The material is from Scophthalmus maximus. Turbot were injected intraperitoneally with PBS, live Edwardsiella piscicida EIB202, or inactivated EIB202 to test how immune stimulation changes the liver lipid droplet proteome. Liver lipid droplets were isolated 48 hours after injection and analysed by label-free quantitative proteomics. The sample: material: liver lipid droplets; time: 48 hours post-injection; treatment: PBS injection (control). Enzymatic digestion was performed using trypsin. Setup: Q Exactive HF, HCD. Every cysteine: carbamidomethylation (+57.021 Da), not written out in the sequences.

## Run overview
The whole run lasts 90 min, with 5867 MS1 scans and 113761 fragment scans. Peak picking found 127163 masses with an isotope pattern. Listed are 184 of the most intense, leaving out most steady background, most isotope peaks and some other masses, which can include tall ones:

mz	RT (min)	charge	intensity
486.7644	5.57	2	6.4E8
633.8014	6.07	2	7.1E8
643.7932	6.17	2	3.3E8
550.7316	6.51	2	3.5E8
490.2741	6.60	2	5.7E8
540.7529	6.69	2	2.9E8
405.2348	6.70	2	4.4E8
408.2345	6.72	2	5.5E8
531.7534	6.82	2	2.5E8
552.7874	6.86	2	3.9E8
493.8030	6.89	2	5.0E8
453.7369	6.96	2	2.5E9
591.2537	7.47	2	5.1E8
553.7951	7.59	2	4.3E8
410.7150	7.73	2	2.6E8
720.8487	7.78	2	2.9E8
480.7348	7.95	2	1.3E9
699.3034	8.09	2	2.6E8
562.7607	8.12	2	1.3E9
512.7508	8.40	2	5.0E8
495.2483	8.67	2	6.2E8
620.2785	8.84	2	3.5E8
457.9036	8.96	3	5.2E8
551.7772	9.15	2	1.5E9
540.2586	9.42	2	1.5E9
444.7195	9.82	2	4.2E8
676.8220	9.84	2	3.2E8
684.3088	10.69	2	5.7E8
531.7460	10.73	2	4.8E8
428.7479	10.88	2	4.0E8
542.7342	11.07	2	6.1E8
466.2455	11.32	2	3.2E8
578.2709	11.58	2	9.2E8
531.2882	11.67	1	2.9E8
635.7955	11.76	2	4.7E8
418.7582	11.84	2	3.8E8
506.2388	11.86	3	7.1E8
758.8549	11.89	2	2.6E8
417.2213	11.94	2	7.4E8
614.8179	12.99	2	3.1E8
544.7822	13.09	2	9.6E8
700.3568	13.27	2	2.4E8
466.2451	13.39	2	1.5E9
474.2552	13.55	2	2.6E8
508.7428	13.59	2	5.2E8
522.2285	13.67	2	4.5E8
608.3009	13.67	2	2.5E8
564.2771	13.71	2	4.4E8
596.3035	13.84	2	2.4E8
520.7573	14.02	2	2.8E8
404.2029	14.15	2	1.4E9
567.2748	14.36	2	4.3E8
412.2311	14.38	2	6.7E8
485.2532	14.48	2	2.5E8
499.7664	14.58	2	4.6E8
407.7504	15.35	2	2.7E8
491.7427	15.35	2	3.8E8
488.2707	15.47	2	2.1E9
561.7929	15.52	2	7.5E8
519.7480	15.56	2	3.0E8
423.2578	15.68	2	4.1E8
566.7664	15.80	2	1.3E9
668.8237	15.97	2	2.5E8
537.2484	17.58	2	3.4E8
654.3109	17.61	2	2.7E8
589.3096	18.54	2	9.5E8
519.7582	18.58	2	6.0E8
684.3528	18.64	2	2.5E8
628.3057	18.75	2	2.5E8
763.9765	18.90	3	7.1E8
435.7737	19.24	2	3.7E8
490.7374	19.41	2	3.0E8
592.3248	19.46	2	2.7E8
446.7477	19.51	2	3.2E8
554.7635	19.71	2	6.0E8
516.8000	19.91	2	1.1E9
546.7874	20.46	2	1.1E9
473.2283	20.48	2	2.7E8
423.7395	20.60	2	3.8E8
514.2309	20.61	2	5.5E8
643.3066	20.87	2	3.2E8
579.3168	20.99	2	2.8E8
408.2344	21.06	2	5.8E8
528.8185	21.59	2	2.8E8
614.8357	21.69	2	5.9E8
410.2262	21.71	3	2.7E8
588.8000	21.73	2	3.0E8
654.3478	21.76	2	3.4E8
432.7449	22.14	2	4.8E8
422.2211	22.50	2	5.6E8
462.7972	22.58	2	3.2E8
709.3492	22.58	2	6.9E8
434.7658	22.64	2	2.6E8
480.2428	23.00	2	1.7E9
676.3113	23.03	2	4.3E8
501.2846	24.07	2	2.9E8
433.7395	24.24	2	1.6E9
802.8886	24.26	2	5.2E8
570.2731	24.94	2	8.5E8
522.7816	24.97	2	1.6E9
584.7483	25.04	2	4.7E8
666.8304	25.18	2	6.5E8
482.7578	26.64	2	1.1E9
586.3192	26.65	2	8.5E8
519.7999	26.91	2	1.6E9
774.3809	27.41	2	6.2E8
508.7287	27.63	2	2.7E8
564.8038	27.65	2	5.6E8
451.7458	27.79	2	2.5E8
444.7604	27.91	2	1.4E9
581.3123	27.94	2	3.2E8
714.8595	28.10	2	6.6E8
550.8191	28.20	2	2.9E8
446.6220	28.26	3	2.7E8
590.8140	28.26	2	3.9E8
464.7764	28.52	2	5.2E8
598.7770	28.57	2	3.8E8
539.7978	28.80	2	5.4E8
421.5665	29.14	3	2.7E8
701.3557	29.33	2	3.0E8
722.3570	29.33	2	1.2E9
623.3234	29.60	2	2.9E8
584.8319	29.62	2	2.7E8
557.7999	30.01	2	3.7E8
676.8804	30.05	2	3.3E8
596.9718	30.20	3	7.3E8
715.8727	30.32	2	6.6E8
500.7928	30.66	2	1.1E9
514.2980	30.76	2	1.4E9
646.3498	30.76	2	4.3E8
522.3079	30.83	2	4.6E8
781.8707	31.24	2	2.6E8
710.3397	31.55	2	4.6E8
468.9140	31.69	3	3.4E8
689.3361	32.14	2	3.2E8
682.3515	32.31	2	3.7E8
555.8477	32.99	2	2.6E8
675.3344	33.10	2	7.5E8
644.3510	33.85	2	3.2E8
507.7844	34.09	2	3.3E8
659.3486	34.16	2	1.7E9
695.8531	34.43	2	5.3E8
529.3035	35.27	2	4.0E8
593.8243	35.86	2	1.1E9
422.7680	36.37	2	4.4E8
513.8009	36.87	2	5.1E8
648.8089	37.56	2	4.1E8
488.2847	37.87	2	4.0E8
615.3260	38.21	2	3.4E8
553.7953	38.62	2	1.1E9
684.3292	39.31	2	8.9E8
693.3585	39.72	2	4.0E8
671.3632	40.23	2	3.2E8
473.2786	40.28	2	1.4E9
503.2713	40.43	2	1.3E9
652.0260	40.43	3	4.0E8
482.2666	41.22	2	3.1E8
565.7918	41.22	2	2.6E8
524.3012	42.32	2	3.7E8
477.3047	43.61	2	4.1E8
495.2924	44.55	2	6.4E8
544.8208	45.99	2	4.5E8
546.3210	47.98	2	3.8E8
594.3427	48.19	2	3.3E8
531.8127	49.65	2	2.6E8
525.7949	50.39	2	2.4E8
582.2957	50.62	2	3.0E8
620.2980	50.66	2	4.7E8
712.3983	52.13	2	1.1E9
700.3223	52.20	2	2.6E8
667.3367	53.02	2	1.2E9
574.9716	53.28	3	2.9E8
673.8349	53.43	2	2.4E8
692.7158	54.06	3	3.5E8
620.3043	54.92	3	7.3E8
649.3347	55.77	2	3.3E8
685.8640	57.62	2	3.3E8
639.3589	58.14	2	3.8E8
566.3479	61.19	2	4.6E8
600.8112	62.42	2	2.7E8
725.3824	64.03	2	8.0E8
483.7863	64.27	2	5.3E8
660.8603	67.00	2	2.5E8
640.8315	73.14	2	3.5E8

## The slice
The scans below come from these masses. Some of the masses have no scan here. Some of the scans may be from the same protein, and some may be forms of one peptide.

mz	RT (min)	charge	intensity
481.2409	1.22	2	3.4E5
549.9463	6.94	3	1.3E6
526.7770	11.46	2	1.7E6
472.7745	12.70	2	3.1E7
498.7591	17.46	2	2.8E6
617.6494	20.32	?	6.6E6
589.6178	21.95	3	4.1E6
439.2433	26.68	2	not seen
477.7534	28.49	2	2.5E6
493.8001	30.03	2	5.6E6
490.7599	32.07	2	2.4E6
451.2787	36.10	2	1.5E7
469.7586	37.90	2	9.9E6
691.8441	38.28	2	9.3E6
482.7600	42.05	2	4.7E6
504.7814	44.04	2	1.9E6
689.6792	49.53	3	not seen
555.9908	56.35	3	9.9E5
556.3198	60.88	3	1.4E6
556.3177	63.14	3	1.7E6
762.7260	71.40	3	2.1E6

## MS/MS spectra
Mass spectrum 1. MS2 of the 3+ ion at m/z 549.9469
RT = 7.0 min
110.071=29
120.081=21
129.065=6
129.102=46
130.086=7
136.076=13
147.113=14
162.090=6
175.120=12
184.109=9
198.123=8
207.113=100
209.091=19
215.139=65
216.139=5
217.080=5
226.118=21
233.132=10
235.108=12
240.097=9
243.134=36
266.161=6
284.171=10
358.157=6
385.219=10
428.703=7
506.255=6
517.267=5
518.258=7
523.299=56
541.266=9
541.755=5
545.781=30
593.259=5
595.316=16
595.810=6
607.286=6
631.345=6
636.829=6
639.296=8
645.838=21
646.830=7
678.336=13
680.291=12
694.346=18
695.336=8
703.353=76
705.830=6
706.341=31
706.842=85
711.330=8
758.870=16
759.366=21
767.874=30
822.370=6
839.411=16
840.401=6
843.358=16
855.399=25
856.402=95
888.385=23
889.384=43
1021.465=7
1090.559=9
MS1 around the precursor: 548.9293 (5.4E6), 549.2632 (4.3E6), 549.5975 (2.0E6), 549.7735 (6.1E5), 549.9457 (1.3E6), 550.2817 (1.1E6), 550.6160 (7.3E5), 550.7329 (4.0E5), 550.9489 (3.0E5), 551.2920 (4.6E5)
Ion assignments: 110.071 is imm(H); 120.081 is imm(F); 129.102 is y1-H2O; 130.086 is y1-NH3; 147.113 is y1; 184.109 is y3-H2O^2; 215.139 is a2; 243.134 is b2; 266.161 is y2-H2O; 284.171 is y2; 358.157 is b3; 385.219 is y3; 517.267 is y9^2; 545.781 is y10^2; 595.316 is y11^2; 636.829 is y12-H2O^2; 645.838 is y12^2; 694.346 is y13-H2O^2; 703.353 is y13^2; 758.870 is y14-H2O^2; 759.366 is y14-NH3^2; 767.874 is y14^2; 1090.559 is y10
Best match: LEDTVGGHAHFVTHK
Est. probability: 99%
Alternatives: none close
From: Myosin Ic, paralog b (MYO1C, A0A8D3B640)

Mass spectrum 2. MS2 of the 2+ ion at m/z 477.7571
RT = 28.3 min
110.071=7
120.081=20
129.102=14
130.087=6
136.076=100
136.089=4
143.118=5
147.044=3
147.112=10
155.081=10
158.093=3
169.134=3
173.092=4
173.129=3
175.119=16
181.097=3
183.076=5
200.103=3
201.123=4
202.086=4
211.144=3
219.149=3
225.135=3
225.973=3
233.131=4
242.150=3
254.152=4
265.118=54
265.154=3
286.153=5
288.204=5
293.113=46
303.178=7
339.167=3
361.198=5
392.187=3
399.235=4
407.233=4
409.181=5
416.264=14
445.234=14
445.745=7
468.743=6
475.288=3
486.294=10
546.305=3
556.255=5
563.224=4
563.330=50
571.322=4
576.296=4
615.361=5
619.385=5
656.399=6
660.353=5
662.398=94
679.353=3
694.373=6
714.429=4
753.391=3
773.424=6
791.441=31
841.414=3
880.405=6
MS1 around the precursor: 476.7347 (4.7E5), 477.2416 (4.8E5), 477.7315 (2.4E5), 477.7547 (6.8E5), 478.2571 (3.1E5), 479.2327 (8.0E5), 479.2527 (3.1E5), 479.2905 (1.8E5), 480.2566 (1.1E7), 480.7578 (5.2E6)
Ion assignments: 120.081 is imm(F); 136.076 is imm(Y); 158.093 is y1-NH3; 175.119 is y1; 242.150 is internal LQ; 265.118 is a2; 286.153 is y2-NH3; 293.113 is b2; 303.178 is y2; 399.235 is y3-NH3; 416.264 is y3; 546.305 is y4-NH3; 563.330 is y4; 662.398 is y5; 773.424 is y6-H2O; 791.441 is y6
Best match: YEVFLQR
Est. probability: 99%
Alternatives: none close
From: Myosin Ic, paralog b (MYO1C, A0A8D3B640)

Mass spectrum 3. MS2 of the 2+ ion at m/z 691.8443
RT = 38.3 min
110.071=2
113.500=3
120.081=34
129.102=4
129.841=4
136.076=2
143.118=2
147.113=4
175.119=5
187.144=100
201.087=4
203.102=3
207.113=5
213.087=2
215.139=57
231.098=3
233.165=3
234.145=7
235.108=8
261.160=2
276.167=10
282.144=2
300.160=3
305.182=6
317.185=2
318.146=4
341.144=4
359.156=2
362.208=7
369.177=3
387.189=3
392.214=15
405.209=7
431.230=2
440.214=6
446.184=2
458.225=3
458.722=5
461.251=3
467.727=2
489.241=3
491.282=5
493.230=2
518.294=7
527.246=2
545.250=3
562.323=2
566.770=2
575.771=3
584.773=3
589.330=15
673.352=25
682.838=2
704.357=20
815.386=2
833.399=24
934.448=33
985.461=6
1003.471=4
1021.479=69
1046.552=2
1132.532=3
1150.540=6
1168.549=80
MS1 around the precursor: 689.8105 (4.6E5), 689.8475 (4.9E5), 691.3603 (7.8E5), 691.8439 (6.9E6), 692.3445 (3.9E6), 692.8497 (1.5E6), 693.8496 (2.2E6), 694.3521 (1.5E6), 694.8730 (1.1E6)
Ion assignments: 120.081 is imm(F); 175.119 is y1; 187.144 is a2; 203.102 is internal TE-CO; 207.113 is internal FS-CO; 213.087 is internal TE-H2O; 215.139 is b2; 231.098 is internal TE; 233.165 is internal LF-CO; 235.108 is internal FS; 261.160 is internal LF; 276.167 is y2; 362.208 is b3; 405.209 is y3; 431.230 is b4-H2O; 458.722 is y8-H2O^2; 467.727 is y8^2; 518.294 is y4; 575.771 is y10-H2O^2; 584.773 is y10^2; 589.330 is y5; 682.838 is precursor-H2O^2; 704.357 is y6; 815.386 is y7-H2O; 833.399 is y7; 934.448 is y8; 1003.471 is y9-H2O; 1021.479 is y9; 1150.540 is y10-H2O; 1168.549 is y10
Best match: TLFSTEDALETR
Est. probability: 99%
Alternatives: none close
From: Myosin Ic, paralog b (MYO1C, A0A8D3B640)

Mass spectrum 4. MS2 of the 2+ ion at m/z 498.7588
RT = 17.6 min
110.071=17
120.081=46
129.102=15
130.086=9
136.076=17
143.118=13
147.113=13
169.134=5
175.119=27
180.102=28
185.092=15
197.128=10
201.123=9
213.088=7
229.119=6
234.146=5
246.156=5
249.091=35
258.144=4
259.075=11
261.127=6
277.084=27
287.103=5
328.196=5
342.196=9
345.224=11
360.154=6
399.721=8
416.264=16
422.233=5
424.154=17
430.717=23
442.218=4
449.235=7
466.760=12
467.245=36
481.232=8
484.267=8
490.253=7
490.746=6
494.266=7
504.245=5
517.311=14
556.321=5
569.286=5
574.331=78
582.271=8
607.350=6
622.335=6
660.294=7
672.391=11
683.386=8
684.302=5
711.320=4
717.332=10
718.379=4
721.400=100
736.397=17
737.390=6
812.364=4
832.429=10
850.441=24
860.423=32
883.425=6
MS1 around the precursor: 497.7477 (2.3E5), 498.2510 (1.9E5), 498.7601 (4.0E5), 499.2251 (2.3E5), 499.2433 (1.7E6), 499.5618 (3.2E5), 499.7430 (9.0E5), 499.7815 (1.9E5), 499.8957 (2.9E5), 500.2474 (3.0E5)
Ion assignments: 129.102 is y1-H2O; 130.086 is y1-NH3; 147.113 is y1; 197.128 is b2-CH4SO; 234.146 is y2; 261.127 is b2; 442.218 is y7^2; 466.760 is precursor-CH4SO^2; 494.266 is y4; 607.350 is y5; 672.391 is y6-CH4SO; 718.379 is y6-H2O; 736.397 is y6; 883.425 is y7
Best match: LM[Oxidation]EILM[Oxidation]SK
Est. probability: 90%
Alternatives: none close
From: Myosin Ic, paralog b (MYO1C, A0A8D3B640)

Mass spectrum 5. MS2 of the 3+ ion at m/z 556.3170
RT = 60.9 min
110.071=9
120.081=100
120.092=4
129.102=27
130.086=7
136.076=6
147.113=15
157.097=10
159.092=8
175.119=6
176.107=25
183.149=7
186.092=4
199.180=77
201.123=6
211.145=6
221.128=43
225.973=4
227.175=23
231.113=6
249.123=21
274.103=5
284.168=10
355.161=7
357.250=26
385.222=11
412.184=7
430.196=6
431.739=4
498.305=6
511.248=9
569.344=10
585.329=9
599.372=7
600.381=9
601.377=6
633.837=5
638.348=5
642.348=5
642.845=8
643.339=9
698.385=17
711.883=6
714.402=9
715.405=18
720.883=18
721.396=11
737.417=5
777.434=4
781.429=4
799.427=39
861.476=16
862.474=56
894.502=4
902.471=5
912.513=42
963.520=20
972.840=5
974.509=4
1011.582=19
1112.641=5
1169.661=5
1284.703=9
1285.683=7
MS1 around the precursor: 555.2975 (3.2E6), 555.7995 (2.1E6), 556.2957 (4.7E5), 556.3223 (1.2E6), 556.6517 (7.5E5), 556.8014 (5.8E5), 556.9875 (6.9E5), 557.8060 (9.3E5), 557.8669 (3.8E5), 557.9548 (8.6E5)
Ion assignments: 110.071 is imm(H); 129.102 is y1-H2O; 130.086 is y1-NH3; 147.113 is y1; 157.097 is internal GV; 199.180 is a2; 201.123 is internal TV; 227.175 is b2; 274.103 is internal N[Deamidated]GT; 284.168 is y2; 385.222 is y3; 498.305 is y4; 569.344 is y5; 585.329 is y11^2; 633.837 is y12-H2O^2; 638.348 is b7-H2O; 642.845 is y12^2; 698.385 is y6; 711.883 is y14-H2O^2; 720.883 is y14^2; 737.417 is b8-H2O; 777.434 is y15^2; 781.429 is y7-H2O; 799.427 is y7; 894.502 is y8-H2O; 912.513 is y8; 1011.582 is y9; 1112.641 is y10; 1169.661 is b12; 1284.703 is y12
Best match: LLGVN[Deamidated]GTVLTEALTHK
Est. probability: 98%
Alternatives: none close
From: Myosin Ic, paralog b (MYO1C, A0A8D3B640)

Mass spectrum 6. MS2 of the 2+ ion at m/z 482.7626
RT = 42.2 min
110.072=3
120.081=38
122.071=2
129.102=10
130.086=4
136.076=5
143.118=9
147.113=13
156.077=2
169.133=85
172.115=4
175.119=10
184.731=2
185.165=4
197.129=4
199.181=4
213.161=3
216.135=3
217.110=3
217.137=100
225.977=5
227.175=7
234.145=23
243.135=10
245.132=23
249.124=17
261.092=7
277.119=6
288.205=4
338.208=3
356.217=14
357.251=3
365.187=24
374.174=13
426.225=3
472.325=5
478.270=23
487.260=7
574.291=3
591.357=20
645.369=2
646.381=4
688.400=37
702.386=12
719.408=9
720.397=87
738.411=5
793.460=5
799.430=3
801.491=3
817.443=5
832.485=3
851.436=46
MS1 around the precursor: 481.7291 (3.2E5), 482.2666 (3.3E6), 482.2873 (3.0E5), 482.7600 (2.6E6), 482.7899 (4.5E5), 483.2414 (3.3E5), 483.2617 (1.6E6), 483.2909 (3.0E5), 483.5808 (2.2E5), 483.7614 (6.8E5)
Against scan 4, the neutral mass is about 31.99 Da lighter. The peaks in common include that scan's y1 and y2. Shifted by that mass, divided by the ion's charge: scan 4's y7 to 851.436, y7^2 to 426.225.
Ion assignments: 129.102 is y1-H2O; 130.086 is y1-NH3; 147.113 is y1; 199.181 is internal IL-CO; 216.135 is y2-H2O; 217.137 is a2; 227.175 is internal IL; 234.145 is y2; 243.135 is internal EI; 245.132 is b2; 261.092 is internal ME; 338.208 is internal EIL-H2O; 356.217 is internal EIL; 365.187 is y3; 374.174 is b3; 426.225 is y7^2; 478.270 is y4; 487.260 is b4; 591.357 is y5; 702.386 is y6-H2O; 720.397 is y6; 851.436 is y7
Best match: LMEILMSK
Est. probability: 99%
Alternatives: none close
From: Myosin Ic, paralog b (MYO1C, A0A8D3B640)

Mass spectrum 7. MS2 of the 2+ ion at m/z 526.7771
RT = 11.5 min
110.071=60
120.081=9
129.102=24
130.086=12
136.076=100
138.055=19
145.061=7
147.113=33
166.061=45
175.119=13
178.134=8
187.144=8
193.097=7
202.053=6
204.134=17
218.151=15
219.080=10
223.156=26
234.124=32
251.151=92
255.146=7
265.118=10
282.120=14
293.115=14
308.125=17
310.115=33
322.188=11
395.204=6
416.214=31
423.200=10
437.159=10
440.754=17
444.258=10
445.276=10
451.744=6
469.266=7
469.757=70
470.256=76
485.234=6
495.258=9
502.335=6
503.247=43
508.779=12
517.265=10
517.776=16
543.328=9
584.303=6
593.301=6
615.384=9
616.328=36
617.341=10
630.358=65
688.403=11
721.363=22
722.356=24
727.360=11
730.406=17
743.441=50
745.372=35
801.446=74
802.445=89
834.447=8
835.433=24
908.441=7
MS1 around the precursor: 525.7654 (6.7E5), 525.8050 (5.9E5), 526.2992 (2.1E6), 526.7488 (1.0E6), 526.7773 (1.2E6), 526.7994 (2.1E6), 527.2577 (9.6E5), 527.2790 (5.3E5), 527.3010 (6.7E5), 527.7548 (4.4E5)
Ion assignments: 110.071 is imm(H); 145.061 is a2; 175.119 is y1; 255.146 is y2-NH3; 282.120 is a3; 310.115 is b3; 395.204 is a4; 423.200 is b4; 440.754 is y8^2; 444.258 is y4; 469.266 is y9^2; 517.776 is precursor-H2O^2; 543.328 is y5; 630.358 is y6; 743.441 is y7
Best match: N[Deamidated]GHLSVTAPR
Est. probability: 98%
Alternatives: none close
From: Myosin Ic, paralog b (MYO1C, A0A8D3B640)

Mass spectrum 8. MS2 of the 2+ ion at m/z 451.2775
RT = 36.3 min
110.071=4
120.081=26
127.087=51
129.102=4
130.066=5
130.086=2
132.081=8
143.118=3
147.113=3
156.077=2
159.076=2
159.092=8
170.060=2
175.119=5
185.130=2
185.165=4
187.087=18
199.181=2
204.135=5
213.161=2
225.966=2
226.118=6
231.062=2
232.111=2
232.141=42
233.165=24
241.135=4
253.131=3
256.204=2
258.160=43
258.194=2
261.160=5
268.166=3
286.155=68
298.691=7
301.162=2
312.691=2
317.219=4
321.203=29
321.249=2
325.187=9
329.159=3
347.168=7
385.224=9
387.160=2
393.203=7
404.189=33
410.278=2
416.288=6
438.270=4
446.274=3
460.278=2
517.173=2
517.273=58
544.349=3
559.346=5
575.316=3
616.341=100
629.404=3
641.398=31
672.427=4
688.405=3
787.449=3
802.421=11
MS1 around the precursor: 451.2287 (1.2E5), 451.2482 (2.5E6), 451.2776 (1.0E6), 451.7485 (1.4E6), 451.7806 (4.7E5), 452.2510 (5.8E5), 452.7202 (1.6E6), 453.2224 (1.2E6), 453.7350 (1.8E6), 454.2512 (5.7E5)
Ion assignments: no ion series assigned
Best match: no peptide assigned

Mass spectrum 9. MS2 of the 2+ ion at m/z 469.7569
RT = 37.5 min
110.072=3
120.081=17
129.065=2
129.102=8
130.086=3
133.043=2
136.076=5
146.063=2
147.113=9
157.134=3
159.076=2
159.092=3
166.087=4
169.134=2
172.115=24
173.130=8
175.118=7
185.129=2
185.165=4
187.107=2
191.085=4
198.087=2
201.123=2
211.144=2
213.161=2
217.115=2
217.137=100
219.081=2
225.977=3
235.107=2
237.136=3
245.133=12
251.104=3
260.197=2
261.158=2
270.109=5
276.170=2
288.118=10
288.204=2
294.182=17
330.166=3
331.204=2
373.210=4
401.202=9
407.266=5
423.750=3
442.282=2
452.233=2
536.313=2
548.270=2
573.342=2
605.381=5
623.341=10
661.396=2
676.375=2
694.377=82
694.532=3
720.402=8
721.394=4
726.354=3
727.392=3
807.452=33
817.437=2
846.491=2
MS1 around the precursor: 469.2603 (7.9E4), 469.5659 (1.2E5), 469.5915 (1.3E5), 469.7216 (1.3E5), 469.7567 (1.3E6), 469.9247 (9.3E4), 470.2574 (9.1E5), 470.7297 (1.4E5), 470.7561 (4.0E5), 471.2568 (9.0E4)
Ion assignments: 120.081 is imm(F); 129.102 is y1-H2O; 130.086 is y1-NH3; 147.113 is y1; 157.134 is internal IA-CO; 159.076 is internal AS; 185.129 is internal IA; 217.137 is a2; 245.133 is b2; 261.158 is internal IF; 270.109 is internal ASE-H2O; 276.170 is y2-H2O; 288.118 is internal ASE; 294.182 is y2; 330.166 is internal SEI; 401.202 is internal IASE; 407.266 is y3; 536.313 is y4; 623.341 is y5; 694.377 is y6
Best match: MIASEIFK
Est. probability: 99%
Alternatives: none close
From: Myosin Ic, paralog b (MYO1C, A0A8D3B640)

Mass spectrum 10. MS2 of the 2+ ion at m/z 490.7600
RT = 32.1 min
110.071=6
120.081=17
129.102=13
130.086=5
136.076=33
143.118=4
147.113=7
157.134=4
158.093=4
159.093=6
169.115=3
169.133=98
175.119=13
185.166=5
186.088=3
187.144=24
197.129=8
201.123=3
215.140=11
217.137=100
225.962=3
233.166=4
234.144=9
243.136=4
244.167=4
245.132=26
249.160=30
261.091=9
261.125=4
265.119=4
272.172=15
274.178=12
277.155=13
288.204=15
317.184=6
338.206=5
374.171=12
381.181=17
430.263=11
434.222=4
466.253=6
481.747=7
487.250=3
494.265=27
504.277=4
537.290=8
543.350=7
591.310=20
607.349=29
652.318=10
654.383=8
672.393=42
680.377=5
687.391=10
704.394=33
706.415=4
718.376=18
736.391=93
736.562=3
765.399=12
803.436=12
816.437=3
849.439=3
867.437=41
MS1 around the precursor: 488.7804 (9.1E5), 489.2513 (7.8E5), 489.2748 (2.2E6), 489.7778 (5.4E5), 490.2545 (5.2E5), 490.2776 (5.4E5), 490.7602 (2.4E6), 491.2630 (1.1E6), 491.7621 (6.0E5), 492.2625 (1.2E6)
Compared with scan 4, this peptide measures about 16.00 Da lighter. Recurring here: that scan's y1, y2, y4, y5 and y6. Moved by the same mass, divided by the ion's charge: scan 4's b2 to 245.132, y7 to 867.437, y7^2 to 434.222.
Ion assignments: 129.102 is y1-H2O; 130.086 is y1-NH3; 147.113 is y1; 215.140 is internal EI-CO; 217.137 is a2; 234.144 is y2; 243.136 is internal EI; 245.132 is b2; 261.091 is internal ME; 261.125 is internal LM[Oxidation]; 317.184 is y3-CH4SO; 374.171 is b3; 381.181 is y3; 430.263 is y4-CH4SO; 434.222 is y7^2; 494.265 is y4; 543.350 is y5-CH4SO; 607.349 is y5; 672.393 is y6-CH4SO; 718.376 is y6-H2O; 736.391 is y6; 803.436 is y7-CH4SO; 867.437 is y7
Best match: LMEILM[Oxidation]SK
Est. probability: 99%
Alternatives: none close
From: Myosin Ic, paralog b (MYO1C, A0A8D3B640)

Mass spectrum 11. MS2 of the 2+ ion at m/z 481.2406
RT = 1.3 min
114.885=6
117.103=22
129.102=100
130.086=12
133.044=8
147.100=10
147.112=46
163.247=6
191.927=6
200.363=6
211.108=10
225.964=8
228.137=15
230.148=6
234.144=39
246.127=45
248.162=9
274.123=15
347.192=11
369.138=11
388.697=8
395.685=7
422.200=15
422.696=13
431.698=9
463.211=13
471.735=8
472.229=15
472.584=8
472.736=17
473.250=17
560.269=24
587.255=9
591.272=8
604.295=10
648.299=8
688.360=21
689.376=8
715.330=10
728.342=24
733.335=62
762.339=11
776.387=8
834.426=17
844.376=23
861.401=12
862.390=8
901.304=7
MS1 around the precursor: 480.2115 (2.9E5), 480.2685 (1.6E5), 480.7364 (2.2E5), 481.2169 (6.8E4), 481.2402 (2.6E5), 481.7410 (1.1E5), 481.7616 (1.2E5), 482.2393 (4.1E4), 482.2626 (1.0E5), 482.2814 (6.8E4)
Ion assignments: 129.102 is y1-H2O; 130.086 is y1-NH3; 133.044 is a1; 147.112 is y1; 234.144 is y2; 246.127 is a2; 274.123 is b2; 463.211 is y4; 472.229 is precursor-H2O^2; 472.736 is precursor-NH3^2; 560.269 is y5; 688.360 is y6; 728.342 is b6
Best match: CIKPNDSK
Est. probability: 85%
Alternatives: other (prob. 15%)
From: Myosin Ic, paralog b (MYO1C, A0A8D3B640)

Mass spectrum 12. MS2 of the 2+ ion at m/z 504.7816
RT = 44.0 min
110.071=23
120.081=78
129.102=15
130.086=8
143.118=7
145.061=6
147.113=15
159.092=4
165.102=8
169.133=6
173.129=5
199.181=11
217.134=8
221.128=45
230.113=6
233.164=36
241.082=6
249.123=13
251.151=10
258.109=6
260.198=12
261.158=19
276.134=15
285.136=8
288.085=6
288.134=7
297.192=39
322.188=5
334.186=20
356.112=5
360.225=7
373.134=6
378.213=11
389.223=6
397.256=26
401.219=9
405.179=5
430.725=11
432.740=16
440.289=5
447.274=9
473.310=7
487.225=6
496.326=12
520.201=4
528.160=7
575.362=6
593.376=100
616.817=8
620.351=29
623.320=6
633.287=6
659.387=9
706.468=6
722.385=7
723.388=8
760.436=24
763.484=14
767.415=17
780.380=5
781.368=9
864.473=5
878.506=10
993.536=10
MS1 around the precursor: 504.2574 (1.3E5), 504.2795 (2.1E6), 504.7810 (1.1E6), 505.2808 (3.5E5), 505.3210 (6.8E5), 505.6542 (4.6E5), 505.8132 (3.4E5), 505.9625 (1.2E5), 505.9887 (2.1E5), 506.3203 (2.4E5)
Ion assignments: 120.081 is imm(F); 129.102 is y1-H2O; 130.086 is y1-NH3; 147.113 is y1; 159.092 is imm(W); 221.128 is a2; 249.123 is b2; 261.158 is y2; 360.225 is y3; 401.219 is internal TWL; 473.310 is y4; 659.387 is y5; 760.436 is y6
Best match: TFTWLVNK
Est. probability: 99%
Alternatives: none close
From: Myosin Ic, paralog b (MYO1C, A0A8D3B640)

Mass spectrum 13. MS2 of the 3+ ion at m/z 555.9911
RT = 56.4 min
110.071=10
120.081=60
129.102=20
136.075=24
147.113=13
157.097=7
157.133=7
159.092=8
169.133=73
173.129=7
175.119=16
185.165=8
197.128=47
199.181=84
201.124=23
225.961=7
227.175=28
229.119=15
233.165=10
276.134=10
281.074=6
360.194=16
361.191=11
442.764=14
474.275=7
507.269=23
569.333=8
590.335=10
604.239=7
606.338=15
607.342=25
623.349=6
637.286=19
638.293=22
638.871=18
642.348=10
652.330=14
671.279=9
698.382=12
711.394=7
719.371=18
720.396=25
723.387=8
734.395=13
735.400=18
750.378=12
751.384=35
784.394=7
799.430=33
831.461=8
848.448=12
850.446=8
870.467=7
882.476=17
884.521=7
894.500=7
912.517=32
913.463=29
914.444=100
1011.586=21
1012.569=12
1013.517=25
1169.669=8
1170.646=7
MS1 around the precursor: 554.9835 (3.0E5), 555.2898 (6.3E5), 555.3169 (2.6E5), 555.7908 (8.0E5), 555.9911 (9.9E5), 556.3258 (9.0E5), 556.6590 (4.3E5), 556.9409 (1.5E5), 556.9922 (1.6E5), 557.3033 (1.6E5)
Against scan 5, this peptide measures about 0.98 Da lighter. Shared peaks include scan 5's b2, y1, y5, y6, y7, y8 and y9. Moved by the same mass, divided by the ion's charge: scan 5's y12^2 to 642.348, y14^2 to 720.396.
Ion assignments: 110.071 is imm(H); 129.102 is y1-H2O; 147.113 is y1; 199.181 is a2; 227.175 is b2; 569.333 is y5; 642.348 is y12^2; 698.382 is y6; 711.394 is y14-H2O^2; 720.396 is y14^2; 799.430 is y7; 894.500 is y8-H2O; 912.517 is y8; 1011.586 is y9
Best match: LLGVNGTVLTEALTHK
Est. probability: 99%
Alternatives: none close
From: Myosin Ic, paralog b (MYO1C, A0A8D3B640)

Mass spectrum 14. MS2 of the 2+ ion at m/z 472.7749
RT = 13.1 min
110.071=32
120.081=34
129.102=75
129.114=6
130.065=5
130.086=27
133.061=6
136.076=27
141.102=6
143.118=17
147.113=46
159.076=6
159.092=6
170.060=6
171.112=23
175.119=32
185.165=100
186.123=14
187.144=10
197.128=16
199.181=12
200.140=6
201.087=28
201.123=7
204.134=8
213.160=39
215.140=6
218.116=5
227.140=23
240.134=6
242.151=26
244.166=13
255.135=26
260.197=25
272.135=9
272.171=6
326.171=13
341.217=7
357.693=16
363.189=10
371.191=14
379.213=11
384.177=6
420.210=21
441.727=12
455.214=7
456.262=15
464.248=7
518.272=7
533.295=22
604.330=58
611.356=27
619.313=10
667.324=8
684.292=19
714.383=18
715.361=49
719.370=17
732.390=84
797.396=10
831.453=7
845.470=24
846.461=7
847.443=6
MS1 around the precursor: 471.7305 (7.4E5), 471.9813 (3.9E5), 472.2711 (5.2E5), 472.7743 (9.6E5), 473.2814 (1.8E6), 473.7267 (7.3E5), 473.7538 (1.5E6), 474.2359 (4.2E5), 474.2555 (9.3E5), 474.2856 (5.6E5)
Ion assignments: 129.102 is y1-H2O; 130.086 is y1-NH3; 143.118 is internal LG-CO; 147.113 is y1; 171.112 is internal LG; 185.165 is a2; 213.160 is b2; 242.151 is internal LQ; 341.217 is b3; 357.693 is y7-H2O^2; 363.189 is y3; 420.210 is y4; 533.295 is y5; 604.330 is y6; 714.383 is y7-H2O; 715.361 is y7-NH3; 732.390 is y7; 845.470 is y8
Best match: VLQALGSEK
Est. probability: 99%
Alternatives: none close
From: Myosin Ic, paralog b (MYO1C, A0A8D3B640)

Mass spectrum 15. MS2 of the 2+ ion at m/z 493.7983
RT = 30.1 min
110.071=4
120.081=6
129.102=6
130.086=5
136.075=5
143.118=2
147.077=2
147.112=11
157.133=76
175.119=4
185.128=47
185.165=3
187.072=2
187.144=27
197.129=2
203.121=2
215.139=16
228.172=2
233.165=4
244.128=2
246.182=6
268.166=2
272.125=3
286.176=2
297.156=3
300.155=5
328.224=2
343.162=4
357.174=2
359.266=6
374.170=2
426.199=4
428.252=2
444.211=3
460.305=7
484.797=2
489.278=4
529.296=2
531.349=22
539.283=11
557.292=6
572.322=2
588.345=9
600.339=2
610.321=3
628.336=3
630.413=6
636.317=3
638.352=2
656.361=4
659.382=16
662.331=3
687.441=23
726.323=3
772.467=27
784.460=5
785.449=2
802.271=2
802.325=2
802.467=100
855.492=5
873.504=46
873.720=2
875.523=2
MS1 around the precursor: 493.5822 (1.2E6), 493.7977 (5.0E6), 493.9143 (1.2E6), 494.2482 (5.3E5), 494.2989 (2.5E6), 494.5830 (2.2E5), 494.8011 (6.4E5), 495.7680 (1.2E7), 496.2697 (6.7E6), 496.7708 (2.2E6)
Ion assignments: 129.102 is y1-H2O; 130.086 is y1-NH3; 147.112 is y1; 157.133 is a2; 185.128 is b2; 187.072 is internal AD; 228.172 is y2-H2O; 246.182 is y2; 268.166 is internal ATL-H2O; 272.125 is internal DGV; 286.176 is internal ATL; 300.155 is b3; 343.162 is internal ADGV; 357.174 is b4; 359.266 is y3; 428.252 is y9-H2O^2; 484.797 is precursor-H2O^2; 531.349 is y5; 600.339 is a7; 610.321 is b7-H2O; 628.336 is b7; 630.413 is y6; 687.441 is y7; 784.460 is y8-H2O; 802.467 is y8; 855.492 is y9-H2O; 873.504 is y9
Best match: LADGVATLVK
Est. probability: 99%
Alternatives: none close
From: Myosin Ic, paralog b (MYO1C, A0A8D3B640)
Probable second peptide in the scan: TLLAQTLAR (2+), giving 175.119 is y1; 215.139 is b2; 328.224 is b3; 588.345 is y5; 659.382 is y6; 772.467 is y7

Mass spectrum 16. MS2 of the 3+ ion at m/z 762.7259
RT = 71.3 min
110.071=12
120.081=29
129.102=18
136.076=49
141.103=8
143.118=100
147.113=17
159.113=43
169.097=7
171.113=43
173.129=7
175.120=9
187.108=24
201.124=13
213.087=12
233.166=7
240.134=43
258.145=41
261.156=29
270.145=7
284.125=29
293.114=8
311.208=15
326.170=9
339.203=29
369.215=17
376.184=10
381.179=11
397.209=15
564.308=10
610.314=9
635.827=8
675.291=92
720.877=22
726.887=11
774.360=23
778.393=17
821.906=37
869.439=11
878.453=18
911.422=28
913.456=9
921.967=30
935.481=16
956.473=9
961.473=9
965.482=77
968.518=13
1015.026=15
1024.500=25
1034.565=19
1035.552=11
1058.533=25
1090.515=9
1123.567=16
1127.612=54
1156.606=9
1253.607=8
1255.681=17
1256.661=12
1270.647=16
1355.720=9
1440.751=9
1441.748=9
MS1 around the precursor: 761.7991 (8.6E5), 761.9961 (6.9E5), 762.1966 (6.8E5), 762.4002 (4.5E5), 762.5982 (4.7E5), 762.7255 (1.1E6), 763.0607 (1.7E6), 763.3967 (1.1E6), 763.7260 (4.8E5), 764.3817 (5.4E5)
Ion assignments: 110.071 is imm(H); 120.081 is imm(F); 129.102 is y1-H2O; 143.118 is a2; 147.113 is y1; 159.113 is internal SV-CO; 169.097 is internal SV-H2O; 171.113 is b2; 173.129 is internal IS-CO; 187.108 is internal SV; 201.124 is internal IS; 240.134 is b3-H2O; 258.145 is b3; 261.156 is y2; 339.203 is b4-H2O; 376.184 is y3; 635.827 is y11^2; 675.291 is y6; 720.877 is y13^2; 774.360 is y7; 778.393 is y14^2; 821.906 is y15^2; 869.439 is y16-H2O^2; 878.453 is y16^2; 911.422 is y8; 913.456 is y17-NH3^2; 921.967 is y17^2; 956.473 is y18-H2O^2; 965.482 is y18^2; 1015.026 is y19^2; 1024.500 is y9; 1058.533 is y20^2; 1123.567 is y10; 1253.607 is y11-NH3; 1270.647 is y11; 1440.751 is y13; 1441.748 is y13 13C
Best match: GISVSSLSDGLFVLHVPSDDNK
Est. probability: 99%
Alternatives: none close
From: Myosin Ic, paralog b (MYO1C, A0A8D3B640)

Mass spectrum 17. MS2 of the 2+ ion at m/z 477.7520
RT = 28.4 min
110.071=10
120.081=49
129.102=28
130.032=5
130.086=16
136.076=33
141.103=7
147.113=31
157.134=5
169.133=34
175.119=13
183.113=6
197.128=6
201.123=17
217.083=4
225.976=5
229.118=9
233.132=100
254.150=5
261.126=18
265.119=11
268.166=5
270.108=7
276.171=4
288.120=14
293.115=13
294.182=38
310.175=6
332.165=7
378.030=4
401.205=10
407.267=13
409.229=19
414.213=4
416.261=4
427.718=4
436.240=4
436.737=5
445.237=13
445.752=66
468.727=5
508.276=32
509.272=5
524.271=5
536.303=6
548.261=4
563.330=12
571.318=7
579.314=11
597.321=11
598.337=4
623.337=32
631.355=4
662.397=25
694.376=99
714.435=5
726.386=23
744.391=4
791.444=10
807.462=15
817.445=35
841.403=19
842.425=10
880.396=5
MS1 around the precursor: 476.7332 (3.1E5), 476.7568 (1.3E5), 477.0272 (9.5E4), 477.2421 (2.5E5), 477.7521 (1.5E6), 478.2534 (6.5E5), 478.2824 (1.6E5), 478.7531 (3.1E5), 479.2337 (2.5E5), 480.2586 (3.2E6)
Relative to scan 9, the neutral mass is about 15.99 Da heavier. Shared peaks include scan 9's y1, y2, y3, y4, y5 and y6. Shifted by that mass: that scan's b2 to 261.126.
Ion assignments: 120.081 is imm(F); 129.102 is y1-H2O; 130.086 is y1-NH3; 147.113 is y1; 197.128 is b2-CH4SO; 217.083 is internal SE; 233.132 is a2; 261.126 is b2; 268.166 is b3-CH4SO; 270.108 is internal ASE-H2O; 276.171 is y2-H2O; 288.120 is internal ASE; 294.182 is y2; 332.165 is b3; 401.205 is internal IASE; 407.267 is y3; 445.752 is precursor-CH4SO^2; 536.303 is y4; 597.321 is b6-CH4SO; 623.337 is y5; 694.376 is y6; 744.391 is b7-CH4SO; 807.462 is y7
Best match: M[Oxidation]IASEIFK
Est. probability: 99%
Alternatives: none close
From: Myosin Ic, paralog b (MYO1C, A0A8D3B640)
Probable second peptide in the scan: YEVFLQR (2+), giving 175.119 is y1; 293.115 is b2; 416.261 is y3; 563.330 is y4; 662.397 is y5; 791.444 is y6

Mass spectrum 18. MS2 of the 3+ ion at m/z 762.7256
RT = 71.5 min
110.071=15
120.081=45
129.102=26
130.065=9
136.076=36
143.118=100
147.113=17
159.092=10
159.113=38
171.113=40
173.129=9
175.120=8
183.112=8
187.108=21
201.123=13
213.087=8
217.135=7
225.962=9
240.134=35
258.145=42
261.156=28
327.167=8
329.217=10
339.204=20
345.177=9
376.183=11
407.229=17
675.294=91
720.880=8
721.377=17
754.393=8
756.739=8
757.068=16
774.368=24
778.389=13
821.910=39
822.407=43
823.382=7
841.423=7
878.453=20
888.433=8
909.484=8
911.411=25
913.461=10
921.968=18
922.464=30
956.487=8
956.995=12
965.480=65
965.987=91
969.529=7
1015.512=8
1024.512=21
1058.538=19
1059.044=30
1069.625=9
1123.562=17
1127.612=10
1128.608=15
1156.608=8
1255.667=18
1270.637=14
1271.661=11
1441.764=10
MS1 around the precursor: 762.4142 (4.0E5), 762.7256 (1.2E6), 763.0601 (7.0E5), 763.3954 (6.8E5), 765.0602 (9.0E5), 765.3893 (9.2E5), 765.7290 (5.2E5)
The same precursor as scan 16 and at about the same time. The peaks in common include that scan's y11, y13^2, y14^2, y15^2, y16^2, y17^2, y18^2 and y20^2.
Ion assignments: 110.071 is imm(H); 120.081 is imm(F); 129.102 is y1-H2O; 143.118 is a2; 147.113 is y1; 159.113 is internal SV-CO; 171.113 is b2; 173.129 is internal IS-CO; 183.112 is internal IS-H2O; 187.108 is internal SV; 201.123 is internal IS; 240.134 is b3-H2O; 258.145 is b3; 261.156 is y2; 339.204 is b4-H2O; 376.183 is y3; 675.294 is y6; 720.880 is y13^2; 774.368 is y7; 778.389 is y14^2; 821.910 is y15^2; 822.407 is y15^2 13C; 878.453 is y16^2; 911.411 is y8; 913.461 is y17-NH3^2; 921.968 is y17^2; 922.464 is y17^2 13C; 956.487 is y18-H2O^2; 956.995 is y18-H2O^2 13C; 965.480 is y18^2; 965.987 is y18^2 13C; 1024.512 is y9; 1058.538 is y20^2; 1059.044 is y20^2 13C; 1123.562 is y10; 1270.637 is y11
Best match: GISVSSLSDGLFVLHVPSDDNK
Est. probability: 99%
Alternatives: none close
From: Myosin Ic, paralog b (MYO1C, A0A8D3B640)

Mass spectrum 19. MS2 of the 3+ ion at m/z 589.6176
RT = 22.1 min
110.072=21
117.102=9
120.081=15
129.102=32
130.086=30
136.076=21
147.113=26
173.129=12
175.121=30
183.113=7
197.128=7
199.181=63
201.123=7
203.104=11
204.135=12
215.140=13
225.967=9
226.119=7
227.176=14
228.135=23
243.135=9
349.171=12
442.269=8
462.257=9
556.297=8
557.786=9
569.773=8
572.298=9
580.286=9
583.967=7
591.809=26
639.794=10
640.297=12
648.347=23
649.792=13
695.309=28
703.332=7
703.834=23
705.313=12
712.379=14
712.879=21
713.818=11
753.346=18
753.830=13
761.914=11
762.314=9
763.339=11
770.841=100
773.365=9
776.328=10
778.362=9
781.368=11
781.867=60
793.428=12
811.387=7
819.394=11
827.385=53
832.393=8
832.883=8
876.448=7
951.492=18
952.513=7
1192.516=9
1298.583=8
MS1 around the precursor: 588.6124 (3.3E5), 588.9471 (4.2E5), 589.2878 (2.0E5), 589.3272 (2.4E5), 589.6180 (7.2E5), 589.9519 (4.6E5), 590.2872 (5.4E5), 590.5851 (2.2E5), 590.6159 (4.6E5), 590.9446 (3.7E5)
Ion assignments: 120.081 is imm(F); 129.102 is y1-H2O; 130.086 is y1-NH3; 147.113 is y1; 199.181 is a2; 227.176 is b2; 349.171 is y3; 462.257 is y4; 569.773 is y9^2; 649.792 is y10^2; 705.313 is y11-NH3^2; 713.818 is y11^2; 753.346 is b12^2; 762.314 is y12-NH3^2; 770.841 is y12^2; 827.385 is y13^2; 876.448 is y7; 1298.583 is y10
Best match: ILNQCFDREELSDK
Est. probability: 99%
Alternatives: none close
From: Myosin Ic, paralog b (MYO1C, A0A8D3B640)

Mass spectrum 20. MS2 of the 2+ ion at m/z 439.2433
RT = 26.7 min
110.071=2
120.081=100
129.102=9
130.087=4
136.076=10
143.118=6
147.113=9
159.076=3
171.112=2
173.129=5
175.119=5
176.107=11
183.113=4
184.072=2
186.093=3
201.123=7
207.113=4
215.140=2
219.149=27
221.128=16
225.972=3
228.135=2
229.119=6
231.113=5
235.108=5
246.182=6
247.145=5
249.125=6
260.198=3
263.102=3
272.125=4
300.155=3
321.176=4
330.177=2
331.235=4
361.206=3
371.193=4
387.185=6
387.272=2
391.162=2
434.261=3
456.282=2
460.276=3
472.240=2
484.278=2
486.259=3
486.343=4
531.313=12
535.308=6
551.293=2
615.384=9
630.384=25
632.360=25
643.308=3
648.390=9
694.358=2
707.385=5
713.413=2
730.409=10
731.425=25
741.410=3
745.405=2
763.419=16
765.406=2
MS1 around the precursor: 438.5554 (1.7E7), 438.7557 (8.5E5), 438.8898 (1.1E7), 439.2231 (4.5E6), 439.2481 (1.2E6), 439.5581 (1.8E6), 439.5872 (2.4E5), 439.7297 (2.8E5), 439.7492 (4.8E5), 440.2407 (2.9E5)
Ion assignments: 120.081 is imm(F); 175.119 is y1; 235.108 is a2; 263.102 is b2; 387.272 is y3; 486.343 is y4; 615.384 is y5; 730.409 is y6
Best match: FDEVLVR
Est. probability: 95%
Alternatives: none close
From: Myosin Ic, paralog b (MYO1C, A0A8D3B640)
Probable second peptide in the scan: FTVAEAIK (2+), giving 147.113 is y1; 249.125 is b2; 260.198 is y2; 331.235 is y3; 460.276 is y4; 531.313 is y5; 630.384 is y6

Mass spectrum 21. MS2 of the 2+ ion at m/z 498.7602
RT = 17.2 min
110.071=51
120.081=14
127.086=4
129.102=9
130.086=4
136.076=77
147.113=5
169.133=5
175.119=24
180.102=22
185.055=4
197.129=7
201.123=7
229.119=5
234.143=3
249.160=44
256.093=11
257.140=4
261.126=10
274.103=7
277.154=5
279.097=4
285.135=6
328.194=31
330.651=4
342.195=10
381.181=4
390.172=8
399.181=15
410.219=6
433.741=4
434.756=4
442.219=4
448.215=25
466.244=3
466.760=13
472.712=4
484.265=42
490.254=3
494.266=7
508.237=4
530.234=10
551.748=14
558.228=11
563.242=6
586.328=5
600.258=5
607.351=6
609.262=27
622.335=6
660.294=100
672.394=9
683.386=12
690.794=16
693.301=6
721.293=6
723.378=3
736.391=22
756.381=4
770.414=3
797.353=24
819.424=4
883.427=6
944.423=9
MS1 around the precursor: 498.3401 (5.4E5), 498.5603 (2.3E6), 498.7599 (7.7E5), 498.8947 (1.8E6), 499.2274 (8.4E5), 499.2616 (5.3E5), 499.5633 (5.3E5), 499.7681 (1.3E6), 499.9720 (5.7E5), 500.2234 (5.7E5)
The same precursor as scan 4 and at about the same time. Shared peaks include that scan's b2, y1, y2, y4, y5, y6, y7 and y7^2.
Ion assignments: 129.102 is y1-H2O; 130.086 is y1-NH3; 147.113 is y1; 197.129 is b2-CH4SO; 234.143 is y2; 261.126 is b2; 381.181 is y3; 390.172 is b3; 410.219 is y7-CH4SO^2; 442.219 is y7^2; 466.760 is precursor-CH4SO^2; 490.254 is precursor-NH3^2; 494.266 is y4; 607.351 is y5; 672.394 is y6-CH4SO; 736.391 is y6; 819.424 is y7-CH4SO; 883.427 is y7
Best match: LM[Oxidation]EILM[Oxidation]SK
Est. probability: 90%
Alternatives: none close
From: Myosin Ic, paralog b (MYO1C, A0A8D3B640)
Probable second peptide in the scan: LYDSAFHPDTGDR (3+), giving 175.119 is y1; 277.154 is b2; 448.215 is y4; 563.242 is y5; 660.294 is y6; 797.353 is y7; 944.423 is y8

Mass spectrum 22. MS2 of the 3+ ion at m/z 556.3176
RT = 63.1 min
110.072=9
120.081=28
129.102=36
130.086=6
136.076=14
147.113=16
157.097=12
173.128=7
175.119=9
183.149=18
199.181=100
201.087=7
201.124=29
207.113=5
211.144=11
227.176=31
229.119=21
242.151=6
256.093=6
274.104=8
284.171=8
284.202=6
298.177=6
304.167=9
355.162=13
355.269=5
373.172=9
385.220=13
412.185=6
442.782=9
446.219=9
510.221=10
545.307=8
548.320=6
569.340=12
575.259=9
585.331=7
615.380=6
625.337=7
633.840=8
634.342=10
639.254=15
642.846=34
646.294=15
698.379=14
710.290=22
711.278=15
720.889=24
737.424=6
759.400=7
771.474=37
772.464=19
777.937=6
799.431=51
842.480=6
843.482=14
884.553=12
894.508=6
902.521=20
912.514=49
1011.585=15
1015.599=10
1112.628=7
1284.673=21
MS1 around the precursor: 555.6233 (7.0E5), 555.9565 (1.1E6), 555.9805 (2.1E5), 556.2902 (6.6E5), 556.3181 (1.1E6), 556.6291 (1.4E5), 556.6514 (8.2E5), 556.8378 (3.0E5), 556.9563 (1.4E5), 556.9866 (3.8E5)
The same precursor as scan 5, but 2 min later. Shared peaks include scan 5's y6, y7, y8, y9, y10, y11^2, y12^2 and y14^2.
Ion assignments: 110.072 is imm(H); 129.102 is y1-H2O; 130.086 is y1-NH3; 147.113 is y1; 157.097 is internal GV; 173.128 is internal TV-CO; 199.181 is a2; 201.087 is internal EA; 201.124 is internal TV; 227.176 is b2; 256.093 is internal N[Deamidated]GT-H2O; 274.104 is internal N[Deamidated]GT; 284.171 is y2; 373.172 is internal VN[Deamidated]GT; 385.220 is y3; 569.340 is y5; 585.331 is y11^2; 633.840 is y12-H2O^2; 634.342 is y12-H2O^2 13C; 642.846 is y12^2; 698.379 is y6; 720.889 is y14^2; 737.424 is b8-H2O; 799.431 is y7; 894.508 is y8-H2O; 912.514 is y8; 1011.585 is y9; 1112.628 is y10; 1284.673 is y12
Best match: LLGVN[Deamidated]GTVLTEALTHK
Est. probability: 99%
Alternatives: none close
From: Myosin Ic, paralog b (MYO1C, A0A8D3B640)

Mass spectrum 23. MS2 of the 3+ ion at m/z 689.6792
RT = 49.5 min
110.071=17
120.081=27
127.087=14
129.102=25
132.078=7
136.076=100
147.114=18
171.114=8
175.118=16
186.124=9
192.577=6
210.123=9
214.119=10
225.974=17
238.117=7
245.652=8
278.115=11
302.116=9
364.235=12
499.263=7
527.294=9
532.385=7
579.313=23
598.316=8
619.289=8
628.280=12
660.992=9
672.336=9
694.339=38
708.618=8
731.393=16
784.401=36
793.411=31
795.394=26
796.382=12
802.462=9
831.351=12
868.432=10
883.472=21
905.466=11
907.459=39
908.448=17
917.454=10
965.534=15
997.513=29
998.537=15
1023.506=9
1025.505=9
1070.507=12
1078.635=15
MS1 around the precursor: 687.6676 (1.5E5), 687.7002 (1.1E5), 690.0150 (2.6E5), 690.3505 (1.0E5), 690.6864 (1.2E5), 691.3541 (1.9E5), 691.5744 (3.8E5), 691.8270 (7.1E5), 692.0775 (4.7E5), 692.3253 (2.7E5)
Ion assignments: 110.071 is imm(H); 120.081 is imm(F); 129.102 is y1-H2O; 136.076 is imm(Y); 147.114 is y1; 186.124 is internal VN-CO; 214.119 is internal VN; 278.115 is internal NY; 364.235 is b3; 499.263 is b9^2; 527.294 is b4; 579.313 is y5; 694.339 is y6; 784.401 is b7; 793.411 is y7; 883.472 is b8; 907.459 is y8; 997.513 is b9; 1070.507 is y9
Best match: LLHYAGEVNYNVN[Deamidated]GFLDK
Est. probability: 99%
Alternatives: none close
From: Myosin Ic, paralog b (MYO1C, A0A8D3B640)

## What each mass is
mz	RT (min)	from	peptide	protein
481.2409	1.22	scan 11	CIKPNDSK	MYO1C
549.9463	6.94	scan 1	LEDTVGGHAHFVTHK	MYO1C
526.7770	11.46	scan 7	N[Deamidated]GHLSVTAPR	MYO1C
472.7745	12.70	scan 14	VLQALGSEK	MYO1C
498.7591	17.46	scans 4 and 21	LM[Oxidation]EILM[Oxidation]SK	MYO1C
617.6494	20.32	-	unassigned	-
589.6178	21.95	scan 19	ILNQCFDREELSDK	MYO1C
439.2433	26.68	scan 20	FDEVLVR	MYO1C
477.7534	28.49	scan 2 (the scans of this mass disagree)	YEVFLQR	MYO1C
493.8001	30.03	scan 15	LADGVATLVK	MYO1C
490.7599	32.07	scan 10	LMEILM[Oxidation]SK	MYO1C
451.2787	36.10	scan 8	unassigned	-
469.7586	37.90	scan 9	MIASEIFK	MYO1C
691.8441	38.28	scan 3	TLFSTEDALETR	MYO1C
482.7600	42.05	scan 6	LMEILMSK	MYO1C
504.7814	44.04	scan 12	TFTWLVNK	MYO1C
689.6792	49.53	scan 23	LLHYAGEVNYNVN[Deamidated]GFLDK	MYO1C
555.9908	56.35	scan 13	LLGVNGTVLTEALTHK	MYO1C
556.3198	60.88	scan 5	LLGVN[Deamidated]GTVLTEALTHK	MYO1C
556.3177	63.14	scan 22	LLGVN[Deamidated]GTVLTEALTHK	MYO1C
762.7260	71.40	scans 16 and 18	GISVSSLSDGLFVLHVPSDDNK	MYO1C

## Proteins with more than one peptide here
- Scans 1, 2, 3, 4, 5, 6, 7, 9, 10, 11, 12, 13, 14, 15, 16, 17, 18, 19, 20, 21, 22 and 23: 15 peptides of Myosin Ic, paralog b (MYO1C, A0A8D3B640). These scans cover residues 440-455, 488-495, 609-623, 640-657, 677-690, 707-714, 721-728, 733-739, 764-770, 786-795, 818-829, 971-978, 1006-1014, 1062-1083 and 1146-1155 of its 1159 residues.